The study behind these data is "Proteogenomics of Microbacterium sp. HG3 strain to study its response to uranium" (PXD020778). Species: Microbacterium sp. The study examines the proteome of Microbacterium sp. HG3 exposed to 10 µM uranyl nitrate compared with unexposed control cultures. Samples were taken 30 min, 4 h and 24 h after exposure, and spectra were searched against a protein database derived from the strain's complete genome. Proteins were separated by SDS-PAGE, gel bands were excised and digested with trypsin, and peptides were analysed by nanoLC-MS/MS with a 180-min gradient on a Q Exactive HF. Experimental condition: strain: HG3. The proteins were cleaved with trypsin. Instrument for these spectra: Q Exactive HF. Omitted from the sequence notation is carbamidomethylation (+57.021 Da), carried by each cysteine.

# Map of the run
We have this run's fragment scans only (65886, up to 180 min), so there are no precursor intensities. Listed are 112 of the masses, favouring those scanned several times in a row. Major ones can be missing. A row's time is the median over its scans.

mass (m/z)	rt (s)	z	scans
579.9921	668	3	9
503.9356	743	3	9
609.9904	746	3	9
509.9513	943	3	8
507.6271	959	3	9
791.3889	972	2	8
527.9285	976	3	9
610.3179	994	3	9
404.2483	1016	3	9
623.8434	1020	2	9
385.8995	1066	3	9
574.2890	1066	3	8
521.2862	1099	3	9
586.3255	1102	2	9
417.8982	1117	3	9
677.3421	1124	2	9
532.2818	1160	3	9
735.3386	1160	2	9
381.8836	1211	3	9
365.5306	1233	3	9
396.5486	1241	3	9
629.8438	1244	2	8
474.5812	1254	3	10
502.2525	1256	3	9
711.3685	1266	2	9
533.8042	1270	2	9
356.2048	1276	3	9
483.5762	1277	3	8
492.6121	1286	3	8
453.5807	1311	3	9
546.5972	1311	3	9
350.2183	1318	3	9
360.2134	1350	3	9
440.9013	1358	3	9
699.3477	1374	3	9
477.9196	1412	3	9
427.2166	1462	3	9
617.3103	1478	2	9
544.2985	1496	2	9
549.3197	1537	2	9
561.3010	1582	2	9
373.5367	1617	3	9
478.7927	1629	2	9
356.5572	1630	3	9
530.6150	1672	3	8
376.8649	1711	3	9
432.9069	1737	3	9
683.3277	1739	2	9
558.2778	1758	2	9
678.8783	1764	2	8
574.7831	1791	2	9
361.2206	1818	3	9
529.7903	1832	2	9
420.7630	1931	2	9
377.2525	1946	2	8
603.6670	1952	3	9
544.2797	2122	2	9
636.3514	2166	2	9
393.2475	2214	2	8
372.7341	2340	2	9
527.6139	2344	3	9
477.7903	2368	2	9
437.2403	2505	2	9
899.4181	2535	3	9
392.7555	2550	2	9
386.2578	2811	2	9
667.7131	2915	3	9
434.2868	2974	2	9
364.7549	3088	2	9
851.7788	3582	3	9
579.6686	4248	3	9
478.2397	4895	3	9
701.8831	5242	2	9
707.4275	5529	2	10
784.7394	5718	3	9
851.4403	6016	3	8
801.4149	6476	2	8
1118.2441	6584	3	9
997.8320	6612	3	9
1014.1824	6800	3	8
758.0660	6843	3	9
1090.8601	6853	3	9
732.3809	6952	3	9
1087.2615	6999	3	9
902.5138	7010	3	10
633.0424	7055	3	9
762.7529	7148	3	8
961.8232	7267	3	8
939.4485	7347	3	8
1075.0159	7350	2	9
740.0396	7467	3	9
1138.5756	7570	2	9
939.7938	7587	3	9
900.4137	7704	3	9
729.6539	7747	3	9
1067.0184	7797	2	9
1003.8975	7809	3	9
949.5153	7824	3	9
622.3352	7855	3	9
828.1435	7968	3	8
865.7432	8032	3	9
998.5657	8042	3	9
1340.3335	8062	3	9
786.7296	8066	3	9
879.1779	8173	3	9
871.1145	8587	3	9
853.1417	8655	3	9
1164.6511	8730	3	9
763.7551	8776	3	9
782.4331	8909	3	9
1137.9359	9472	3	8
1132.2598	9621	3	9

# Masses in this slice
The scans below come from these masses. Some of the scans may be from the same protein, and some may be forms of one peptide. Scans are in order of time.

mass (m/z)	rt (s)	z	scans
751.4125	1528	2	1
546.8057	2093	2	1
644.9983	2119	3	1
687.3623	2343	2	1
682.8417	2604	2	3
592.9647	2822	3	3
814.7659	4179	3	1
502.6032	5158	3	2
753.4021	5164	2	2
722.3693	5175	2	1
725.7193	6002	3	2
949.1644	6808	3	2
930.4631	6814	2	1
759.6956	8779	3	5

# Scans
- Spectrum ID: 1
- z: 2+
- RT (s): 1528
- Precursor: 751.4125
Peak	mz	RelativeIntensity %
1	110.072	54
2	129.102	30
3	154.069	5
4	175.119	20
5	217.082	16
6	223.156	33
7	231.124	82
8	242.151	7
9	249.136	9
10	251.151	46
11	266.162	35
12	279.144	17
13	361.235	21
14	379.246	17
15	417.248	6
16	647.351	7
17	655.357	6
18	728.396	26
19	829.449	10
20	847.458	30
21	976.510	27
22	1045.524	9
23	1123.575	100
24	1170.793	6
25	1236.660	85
Rank 1: KHIFESINGSLTR
P(correct): 99%
Not ruled out: none in contention
Protein: Aldo/keto reductase family protein (NMQ05_16150, A0ACD4B5G6, Microbacterium maritypicum)
Matched peaks: 110.072 imm(H); 175.119 y1+; 217.082 ES internal; 223.156 HI-CO internal; 249.136 b2-NH3+; 251.151 HI internal; 266.162 b2+; 361.235 b3-H2O+; 379.246 b3+; 647.351 y6+; 655.357 b5+; 829.449 y8-H2O+; 847.458 y8+; 976.510 y9+; 1123.575 y10+; 1236.660 y11+

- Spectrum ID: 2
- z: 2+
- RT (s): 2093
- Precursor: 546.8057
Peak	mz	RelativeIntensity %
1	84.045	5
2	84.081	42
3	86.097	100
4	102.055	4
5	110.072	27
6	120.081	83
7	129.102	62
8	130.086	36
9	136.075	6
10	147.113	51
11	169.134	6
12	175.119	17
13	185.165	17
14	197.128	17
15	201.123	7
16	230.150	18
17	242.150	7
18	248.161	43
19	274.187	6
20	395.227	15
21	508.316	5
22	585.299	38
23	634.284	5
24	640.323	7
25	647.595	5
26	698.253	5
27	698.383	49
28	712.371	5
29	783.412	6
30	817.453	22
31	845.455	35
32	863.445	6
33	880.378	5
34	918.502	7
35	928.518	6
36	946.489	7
Rank 1: REGLEIFTK
P(correct): 99%
Not ruled out: none in contention
Protein: Aldo/keto reductase family protein (NMQ05_16150, A0ACD4B5G6, Microbacterium maritypicum)
Matched peaks: 84.045 imm(E-H2O); 84.081 imm(K-NH3); 86.097 imm(L/I); 102.055 imm(E); 120.081 imm(F); 129.102 y1-H2O+; 130.086 y1-NH3+; 147.113 y1+; 230.150 y2-H2O+; 248.161 y2+; 395.227 y3+; 508.316 y4+; 585.299 b5+; 698.383 b6+; 817.453 a7+; 845.455 b7+; 918.502 y8-H2O+; 946.489 b8+

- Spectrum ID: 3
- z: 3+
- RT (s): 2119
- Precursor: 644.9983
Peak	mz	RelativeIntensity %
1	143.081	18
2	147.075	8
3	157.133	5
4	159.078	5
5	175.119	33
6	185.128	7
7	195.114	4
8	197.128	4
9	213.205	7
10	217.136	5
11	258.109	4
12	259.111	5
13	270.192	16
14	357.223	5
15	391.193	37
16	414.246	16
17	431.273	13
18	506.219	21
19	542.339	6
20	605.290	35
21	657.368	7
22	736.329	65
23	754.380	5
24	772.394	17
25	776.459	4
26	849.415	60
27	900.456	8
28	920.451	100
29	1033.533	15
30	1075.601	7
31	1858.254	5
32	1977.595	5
Rank 1: RISGKDDQIALMVDSER
P(correct): 99%
Not ruled out: none in contention
Protein: Primosomal protein (PWF71_06030, A0AAJ5VDH8, Microbacterium maritypicum)
Matched peaks: 157.133 IA-CO internal; 175.119 y1+; 185.128 IA internal; 270.192 b2+; 357.223 b3+; 391.193 y3+; 414.246 b4+; 506.219 y4+; 542.339 b5+; 605.290 y5+; 657.368 b6+; 736.329 y6+; 754.380 b7-H2O+; 772.394 b7+; 849.415 y7+; 900.456 b8+; 920.451 y8+; 1033.533 y9+

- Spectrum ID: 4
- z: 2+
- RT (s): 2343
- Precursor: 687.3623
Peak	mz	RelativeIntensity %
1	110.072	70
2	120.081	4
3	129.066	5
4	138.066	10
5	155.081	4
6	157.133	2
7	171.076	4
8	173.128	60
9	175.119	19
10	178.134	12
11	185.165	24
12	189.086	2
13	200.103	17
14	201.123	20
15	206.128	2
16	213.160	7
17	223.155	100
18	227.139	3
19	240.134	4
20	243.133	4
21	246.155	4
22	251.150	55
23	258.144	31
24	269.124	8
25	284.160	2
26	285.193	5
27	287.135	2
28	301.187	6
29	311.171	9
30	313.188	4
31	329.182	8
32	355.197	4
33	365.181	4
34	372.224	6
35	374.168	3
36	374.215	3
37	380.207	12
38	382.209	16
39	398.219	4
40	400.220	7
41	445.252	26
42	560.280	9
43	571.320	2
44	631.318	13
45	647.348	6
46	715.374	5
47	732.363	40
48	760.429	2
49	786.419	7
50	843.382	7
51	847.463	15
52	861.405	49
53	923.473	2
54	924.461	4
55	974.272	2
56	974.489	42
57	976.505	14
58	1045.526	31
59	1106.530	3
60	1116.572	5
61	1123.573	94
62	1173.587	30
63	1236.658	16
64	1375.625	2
Relative to scan 1, the neutral mass is about 128.10 Da lighter. The peaks in common include that scan's y1+, y6+, y8+, y9+, y10+ and y11+. Moved by the same mass: scan 1's b3+ to 251.150 (b2+ here).
Rank 1: HIFESINGSLTR
P(correct): 99%
Not ruled out: none in contention
Protein: Aldo/keto reductase family protein (NMQ05_16150, A0ACD4B5G6, Microbacterium maritypicum)
Matched peaks: 110.072 imm(H); 120.081 imm(F); 175.119 y1+; 223.155 a2+; 251.150 b2+; 372.224 y3-NH3+; 380.207 b3-H2O+; 398.219 b3+; 647.348 y6+; 760.429 y7+; 847.463 y8+; 976.505 y9+; 1123.573 y10+; 1236.658 y11+
Further peaks fit a co-eluting peptide: SIGAALETADAQAR (2+), giving 201.123 b2+; 246.155 y2+; 258.144 b3+; 329.182 b4+; 374.215 y3+; 400.220 b5+; 445.252 y4+; 560.280 y5+; 631.318 y6+; 732.363 y7+; 861.405 y8+; 974.489 y9+; 1045.526 y10+; 1173.587 y12+

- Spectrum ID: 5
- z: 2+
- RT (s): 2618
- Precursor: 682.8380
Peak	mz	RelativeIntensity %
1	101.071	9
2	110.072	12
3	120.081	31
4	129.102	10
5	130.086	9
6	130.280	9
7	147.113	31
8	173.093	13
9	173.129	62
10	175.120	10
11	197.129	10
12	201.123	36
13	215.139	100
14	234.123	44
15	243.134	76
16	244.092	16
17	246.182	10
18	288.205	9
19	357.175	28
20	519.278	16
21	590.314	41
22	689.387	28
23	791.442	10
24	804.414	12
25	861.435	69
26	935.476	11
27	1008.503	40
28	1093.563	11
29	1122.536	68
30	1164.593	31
Rank 1: IENFGDVAGSEVK
P(correct): 99%
Not ruled out: none in contention
Protein: Gfo/Idh/MocA family oxidoreductase (NMQ05_02245, A0ACD4BB99, Microbacterium maritypicum)
Matched peaks: 120.081 imm(F); 129.102 y1-H2O+; 130.086 y1-NH3+; 147.113 y1+; 215.139 a2+; 243.134 b2+; 244.092 EN internal; 246.182 y2+; 357.175 b3+; 519.278 y5+; 590.314 y6+; 689.387 y7+; 804.414 y8+; 861.435 y9+; 1008.503 y10+; 1122.536 y11+

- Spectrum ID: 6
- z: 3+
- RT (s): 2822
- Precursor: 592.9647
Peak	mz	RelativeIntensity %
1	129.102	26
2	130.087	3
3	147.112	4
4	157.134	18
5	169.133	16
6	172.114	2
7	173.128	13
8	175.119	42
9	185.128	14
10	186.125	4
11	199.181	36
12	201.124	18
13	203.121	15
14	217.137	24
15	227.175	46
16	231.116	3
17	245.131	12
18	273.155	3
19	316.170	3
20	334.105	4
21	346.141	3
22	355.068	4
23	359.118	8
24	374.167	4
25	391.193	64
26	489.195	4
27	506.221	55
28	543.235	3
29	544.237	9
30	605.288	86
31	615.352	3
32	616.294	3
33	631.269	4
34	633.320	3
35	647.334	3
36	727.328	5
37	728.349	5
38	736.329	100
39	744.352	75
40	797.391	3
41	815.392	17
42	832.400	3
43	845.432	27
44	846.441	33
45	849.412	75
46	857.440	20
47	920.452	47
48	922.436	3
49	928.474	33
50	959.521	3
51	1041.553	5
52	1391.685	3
Against scan 3, the neutral mass is about 156.10 Da lighter. Recurring here: scan 3's y1+, y3+, y4+, y5+, y6+, y7+ and y8+. Shifted by that mass: that scan's b3+ to 201.124 (b2+ here), b7+ to 616.294 (b6+ here), b8+ to 744.352 (b7+ here).
Rank 1: ISGKDDQIALMVDSER
P(correct): 99%
Not ruled out: none in contention
Protein: Primosomal protein (PWF71_06030, A0AAJ5VDH8, Microbacterium maritypicum)
Matched peaks: 157.134 IA-CO internal; 173.128 a2+; 175.119 y1+; 185.128 IA internal; 186.125 GK internal; 201.124 b2+; 203.121 MV-CO internal; 217.137 LM-CO internal; 231.116 MV internal; 245.131 LM internal; 273.155 SGK internal; 316.170 ALM internal; 346.141 MVD internal; 359.118 DDQ internal; 374.167 y3-NH3+; 391.193 y3+; 489.195 y4-NH3+; 506.221 y4+; 605.288 y5+; 616.294 b6+; 727.328 b7-NH3+; 736.329 y6+; 744.352 b7+; 832.400 y15++; 849.412 y7+; 857.440 b8+; 920.452 y8+; 928.474 b9+; 1041.553 b10+

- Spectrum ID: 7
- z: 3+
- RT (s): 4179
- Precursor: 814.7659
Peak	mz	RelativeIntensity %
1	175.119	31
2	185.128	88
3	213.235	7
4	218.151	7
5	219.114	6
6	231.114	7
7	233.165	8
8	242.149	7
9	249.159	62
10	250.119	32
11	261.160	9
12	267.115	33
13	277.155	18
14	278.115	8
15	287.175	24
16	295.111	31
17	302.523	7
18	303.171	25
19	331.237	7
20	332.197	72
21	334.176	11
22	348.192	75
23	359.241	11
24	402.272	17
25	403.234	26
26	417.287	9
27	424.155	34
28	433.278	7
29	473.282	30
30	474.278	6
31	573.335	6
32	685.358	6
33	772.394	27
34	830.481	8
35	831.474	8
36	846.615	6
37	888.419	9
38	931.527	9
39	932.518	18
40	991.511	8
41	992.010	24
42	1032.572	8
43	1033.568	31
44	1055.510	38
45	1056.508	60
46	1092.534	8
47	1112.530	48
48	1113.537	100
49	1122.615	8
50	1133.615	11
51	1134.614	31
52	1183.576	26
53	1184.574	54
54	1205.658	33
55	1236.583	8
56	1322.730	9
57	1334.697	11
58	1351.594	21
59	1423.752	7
Rank 1: ALYIGVSEWTAEQLREGHALAK
P(correct): 90%
Not ruled out: none in contention
Protein: Aldo/keto reductase family protein (NMQ05_16150, A0ACD4B5G6, Microbacterium maritypicum)
Matched peaks: 185.128 b2+; 218.151 y2+; 331.237 y3+; 334.176 YIG internal; 348.192 b3+; 402.272 y4+; 991.511 y18++; 1322.730 y12+; 1423.752 y13+

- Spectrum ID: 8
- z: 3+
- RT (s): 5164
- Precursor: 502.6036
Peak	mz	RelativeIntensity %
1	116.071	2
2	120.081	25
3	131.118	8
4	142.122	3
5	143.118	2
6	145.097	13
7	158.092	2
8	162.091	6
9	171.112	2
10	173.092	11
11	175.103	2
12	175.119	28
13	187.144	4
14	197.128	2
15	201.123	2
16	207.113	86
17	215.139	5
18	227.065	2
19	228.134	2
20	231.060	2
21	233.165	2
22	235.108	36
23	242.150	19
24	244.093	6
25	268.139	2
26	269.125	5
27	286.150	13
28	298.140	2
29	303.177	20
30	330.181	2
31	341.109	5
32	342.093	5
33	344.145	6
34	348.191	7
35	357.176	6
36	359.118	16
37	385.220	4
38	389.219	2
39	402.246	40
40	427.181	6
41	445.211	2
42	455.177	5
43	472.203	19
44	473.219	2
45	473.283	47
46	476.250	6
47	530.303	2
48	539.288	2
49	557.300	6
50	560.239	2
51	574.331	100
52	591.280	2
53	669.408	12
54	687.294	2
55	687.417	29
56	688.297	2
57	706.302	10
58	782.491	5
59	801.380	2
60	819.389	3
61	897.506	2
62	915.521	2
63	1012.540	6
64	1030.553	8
Rank 1: SFLQDDILTAVQR
P(correct): 99%
Not ruled out: none in contention
Protein: Aldo/keto reductase family protein (NMQ05_16150, A0ACD4B5G6, Microbacterium maritypicum)
Matched peaks: 120.081 imm(F); 143.118 AV-CO internal; 145.097 TA-CO internal; 158.092 y1-NH3+; 171.112 AV internal; 173.092 TA internal; 175.119 y1+; 187.144 LT-CO internal; 197.128 LT-H2O internal; 207.113 a2+; 215.139 LT internal; 228.134 VQ internal; 231.060 DD internal; 235.108 b2+; 242.150 LQ internal; 244.093 QD internal; 286.150 y2-NH3+; 303.177 y2+; 330.181 b3-H2O+; 344.145 DDI internal; 348.191 b3+; 357.176 LQD internal; 359.118 QDD internal; 385.220 y3-NH3+; 389.219 FLQ internal; 402.246 y3+; 472.203 LQDD internal; 473.283 y4+; 476.250 b4+; 557.300 y5-NH3+; 574.331 y5+; 591.280 b5+; 669.408 y6-H2O+; 687.417 y6+; 688.297 b6-H2O+; 706.302 b6+; 782.491 y7-H2O+; 801.380 b7-H2O+; 819.389 b7+; 915.521 y8+; 1012.540 y9-H2O+; 1030.553 y9+

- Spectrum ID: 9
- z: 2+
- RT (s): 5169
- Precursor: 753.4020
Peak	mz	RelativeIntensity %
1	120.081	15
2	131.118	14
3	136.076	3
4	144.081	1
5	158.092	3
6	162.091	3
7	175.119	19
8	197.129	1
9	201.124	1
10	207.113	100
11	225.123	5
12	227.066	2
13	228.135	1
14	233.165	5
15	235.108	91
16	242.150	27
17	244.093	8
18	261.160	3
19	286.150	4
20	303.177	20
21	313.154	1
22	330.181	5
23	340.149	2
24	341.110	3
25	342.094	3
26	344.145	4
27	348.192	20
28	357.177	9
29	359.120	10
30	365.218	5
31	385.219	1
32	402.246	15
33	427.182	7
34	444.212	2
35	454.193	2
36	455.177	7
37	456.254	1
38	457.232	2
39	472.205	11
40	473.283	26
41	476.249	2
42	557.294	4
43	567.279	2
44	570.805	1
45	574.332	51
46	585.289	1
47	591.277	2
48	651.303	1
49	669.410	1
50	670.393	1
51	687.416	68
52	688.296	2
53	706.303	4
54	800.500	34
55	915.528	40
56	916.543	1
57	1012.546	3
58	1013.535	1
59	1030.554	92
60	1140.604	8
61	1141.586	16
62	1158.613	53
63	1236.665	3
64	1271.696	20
The same neutral mass as scan 8, in a different charge state and at about the same time. Recurring here: scan 8's y1+, y2+, y3+, y4+, y5+, y6+, y8+ and y9+.
Rank 1: SFLQDDILTAVQR
P(correct): 99%
Not ruled out: none in contention
Protein: Aldo/keto reductase family protein (NMQ05_16150, A0ACD4B5G6, Microbacterium maritypicum)
Matched peaks: 120.081 imm(F); 158.092 y1-NH3+; 175.119 y1+; 207.113 a2+; 228.135 VQ internal; 233.165 FL-CO internal; 235.108 b2+; 242.150 LQ internal; 244.093 QD internal; 261.160 FL internal; 286.150 y2-NH3+; 303.177 y2+; 330.181 b3-H2O+; 344.145 DDI internal; 348.192 b3+; 357.177 LQD internal; 359.120 QDD internal; 385.219 y3-NH3+; 402.246 y3+; 456.254 y4-NH3+; 457.232 DDIL internal; 472.205 LQDD internal; 473.283 y4+; 476.249 b4+; 570.805 y10-H2O++; 574.332 y5+; 591.277 b5+; 669.410 y6-H2O+; 670.393 y6-NH3+; 687.416 y6+; 688.296 b6-H2O+; 706.303 b6+; 800.500 y7+; 915.528 y8+; 1012.546 y9-H2O+; 1013.535 y9-NH3+; 1030.554 y9+; 1140.604 y10-H2O+; 1141.586 y10-NH3+; 1158.613 y10+; 1271.696 y11+

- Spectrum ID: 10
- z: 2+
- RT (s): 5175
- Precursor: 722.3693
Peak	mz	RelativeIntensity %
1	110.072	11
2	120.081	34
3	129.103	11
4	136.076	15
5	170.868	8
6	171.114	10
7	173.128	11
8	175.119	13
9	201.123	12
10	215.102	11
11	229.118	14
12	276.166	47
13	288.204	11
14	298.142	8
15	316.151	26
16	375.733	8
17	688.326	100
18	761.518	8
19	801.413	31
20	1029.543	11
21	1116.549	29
Rank 1: VDLSDLLPAEDTR
P(correct): 99%
Not ruled out: none in contention
Protein: Uncharacterized protein (NMQ05_11275, A0ACD4B225, Microbacterium maritypicum)
Matched peaks: 173.128 LS-CO internal; 175.119 y1+; 201.123 LS internal; 215.102 b2+; 229.118 DL internal; 276.166 y2+; 298.142 PAE internal; 316.151 DLS internal; 688.326 y6+; 801.413 y7+; 1116.549 y10+

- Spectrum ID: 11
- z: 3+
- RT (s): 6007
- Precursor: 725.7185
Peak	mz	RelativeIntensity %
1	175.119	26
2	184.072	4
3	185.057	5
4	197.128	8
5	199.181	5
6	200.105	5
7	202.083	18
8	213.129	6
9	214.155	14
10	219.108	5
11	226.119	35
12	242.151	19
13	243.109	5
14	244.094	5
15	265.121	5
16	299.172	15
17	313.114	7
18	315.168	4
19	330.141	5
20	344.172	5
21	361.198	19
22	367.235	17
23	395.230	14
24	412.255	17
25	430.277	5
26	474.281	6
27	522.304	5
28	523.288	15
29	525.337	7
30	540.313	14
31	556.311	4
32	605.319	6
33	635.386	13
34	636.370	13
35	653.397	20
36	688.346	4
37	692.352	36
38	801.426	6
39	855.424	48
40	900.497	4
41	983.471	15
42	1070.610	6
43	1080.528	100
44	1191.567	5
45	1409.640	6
Rank 1: QLGIQLISNQPQYSMLWR
P(correct): 99%
Not ruled out: none in contention
Protein: Aldo/keto reductase family protein (NMQ05_16150, A0ACD4B5G6, Microbacterium maritypicum)
Matched peaks: 175.119 y1+; 184.072 SN-H2O internal; 202.083 SN internal; 214.155 a2+; 226.119 QP internal; 242.151 b2+; 243.109 NQ internal; 299.172 b3+; 315.168 ISN internal; 330.141 SNQ internal; 344.172 y2-NH3+; 361.198 y2+; 395.230 b4-NH3+; 412.255 b4+; 474.281 y3+; 522.304 b5-H2O+; 523.288 b5-NH3+; 540.313 b5+; 605.319 y4+; 635.386 b6-H2O+; 636.370 b6-NH3+; 653.397 b6+; 692.352 y5+; 855.424 y6+; 983.471 y7+; 1080.528 y8+; 1191.567 y9-NH3+; 1409.640 y11+

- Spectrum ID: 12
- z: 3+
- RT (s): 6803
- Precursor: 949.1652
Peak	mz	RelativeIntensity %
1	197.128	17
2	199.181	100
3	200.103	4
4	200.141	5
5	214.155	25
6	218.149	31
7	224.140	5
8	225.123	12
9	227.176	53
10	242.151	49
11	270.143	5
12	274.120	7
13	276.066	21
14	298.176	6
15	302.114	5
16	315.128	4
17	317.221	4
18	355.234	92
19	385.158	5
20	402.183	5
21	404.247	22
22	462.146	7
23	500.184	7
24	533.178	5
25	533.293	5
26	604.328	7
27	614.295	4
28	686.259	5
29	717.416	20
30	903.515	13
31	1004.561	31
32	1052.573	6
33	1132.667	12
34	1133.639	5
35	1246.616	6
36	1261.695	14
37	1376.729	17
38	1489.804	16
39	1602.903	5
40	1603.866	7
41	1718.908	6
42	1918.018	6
Rank 1: ILQLCDWAQDLLDEKTSVLAESVAK
P(correct): 99%
Not ruled out: none in contention
Protein: Uncharacterized protein (NMQ05_11275, A0ACD4B225, Microbacterium maritypicum)
Matched peaks: 199.181 a2+; 200.103 AQ internal; 200.141 y2-H2O+; 214.155 LQ-CO internal; 218.149 y2+; 227.176 b2+; 242.151 LQ internal; 274.120 LC internal; 276.066 CD internal; 302.114 DW internal; 315.128 AQD internal; 317.221 y3+; 355.234 b3+; 402.183 QLC internal; 404.247 y4+; 462.146 CDW internal; 533.178 CDWA internal; 533.293 y5+; 604.328 y6+; 717.416 y7+; 903.515 y9+; 1004.561 y10+; 1132.667 y11+; 1261.695 y12+; 1376.729 y13+; 1489.804 y14+; 1602.903 y15+

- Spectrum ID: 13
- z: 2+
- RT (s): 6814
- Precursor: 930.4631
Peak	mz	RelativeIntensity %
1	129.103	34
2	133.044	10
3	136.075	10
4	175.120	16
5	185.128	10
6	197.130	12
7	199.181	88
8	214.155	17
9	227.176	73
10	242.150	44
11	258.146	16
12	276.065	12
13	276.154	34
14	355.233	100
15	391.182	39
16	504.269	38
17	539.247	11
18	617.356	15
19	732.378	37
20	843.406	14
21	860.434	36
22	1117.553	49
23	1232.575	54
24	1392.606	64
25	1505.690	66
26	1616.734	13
Rank 1: ILQLCDWAQDLLDEK
P(correct): 75%
Not ruled out: IIQLCDWAQDLLDEK 25%
Protein: Uncharacterized protein (NMQ05_11275, A0ACD4B225, Microbacterium maritypicum)
Matched peaks for the leading candidate: 129.103 y1-H2O+; 133.044 imm(C(cam)); 199.181 a2+; 214.155 LQ-CO internal; 227.176 b2+; 242.150 LQ internal; 258.146 y2-H2O+; 276.065 CD internal; 276.154 y2+; 355.233 b3+; 391.182 y3+; 504.269 y4+; 617.356 y5+; 732.378 y6+; 843.406 y7-NH3+; 860.434 y7+; 1117.553 y9+; 1232.575 y10+; 1392.606 y11+; 1505.690 y12+; 1616.734 y13-NH3+

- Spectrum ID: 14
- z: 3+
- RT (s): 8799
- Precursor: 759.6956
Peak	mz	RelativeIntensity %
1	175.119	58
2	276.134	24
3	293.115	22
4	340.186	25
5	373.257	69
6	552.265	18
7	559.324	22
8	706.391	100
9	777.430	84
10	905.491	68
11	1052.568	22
Rank 1: FDYETPLEETFQAFADVVR
P(correct): 90%
Not ruled out: none in contention
Protein: Aldo/keto reductase family protein (NMQ05_16150, A0ACD4B5G6, Microbacterium maritypicum)
Matched peaks: 175.119 y1+; 276.134 FQ internal; 293.115 YE internal; 340.186 PLE internal; 373.257 y3+; 559.324 y5+; 706.391 y6+; 777.430 y7+; 905.491 y8+; 1052.568 y9+

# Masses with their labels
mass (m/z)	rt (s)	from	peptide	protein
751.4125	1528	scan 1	KHIFESINGSLTR	Aldo/keto reductase family protein (A0ACD4B5G6)
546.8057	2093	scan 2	REGLEIFTK	Aldo/keto reductase family protein (A0ACD4B5G6)
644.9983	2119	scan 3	RISGKDDQIALMVDSER	Primosomal protein (A0AAJ5VDH8)
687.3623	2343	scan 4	HIFESINGSLTR	Aldo/keto reductase family protein (A0ACD4B5G6)
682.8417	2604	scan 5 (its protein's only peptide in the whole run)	IENFGDVAGSEVK	Gfo/Idh/MocA family oxidoreductase (A0ACD4BB99) (rests on one peptide)
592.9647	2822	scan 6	ISGKDDQIALMVDSER	Primosomal protein (A0AAJ5VDH8)
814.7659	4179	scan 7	ALYIGVSEWTAEQLREGHALAK	Aldo/keto reductase family protein (A0ACD4B5G6)
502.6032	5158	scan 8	SFLQDDILTAVQR	Aldo/keto reductase family protein (A0ACD4B5G6)
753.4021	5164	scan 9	SFLQDDILTAVQR	Aldo/keto reductase family protein (A0ACD4B5G6)
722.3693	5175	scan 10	VDLSDLLPAEDTR	Uncharacterized protein (A0ACD4B225)
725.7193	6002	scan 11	QLGIQLISNQPQYSMLWR	Aldo/keto reductase family protein (A0ACD4B5G6)
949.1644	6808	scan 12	ILQLCDWAQDLLDEKTSVLAESVAK	Uncharacterized protein (A0ACD4B225)
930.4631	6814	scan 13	ILQLCDWAQDLLDEK (I or L uncertain)	Uncharacterized protein (A0ACD4B225)
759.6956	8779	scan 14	FDYETPLEETFQAFADVVR	Aldo/keto reductase family protein (A0ACD4B5G6)

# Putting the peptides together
- Scans 1, 2, 4, 7, 8, 9, 11 and 14: 7 peptides of Aldo/keto reductase family protein (NMQ05_16150, A0ACD4B5G6, Microbacterium maritypicum). These scans cover residues 73-81, 99-111, 125-143, 147-186 and 242-254 of its 337 residues.
- Scans 3 and 6: 2 peptides of Primosomal protein (PWF71_06030, A0AAJ5VDH8, Microbacterium maritypicum). These scans cover residues 430-446 of its 631 residues.
- Scans 10, 12 and 13: 3 peptides of Uncharacterized protein (NMQ05_11275, A0ACD4B225, Microbacterium maritypicum). These scans cover residues 98-122 and 356-368 of its 442 residues.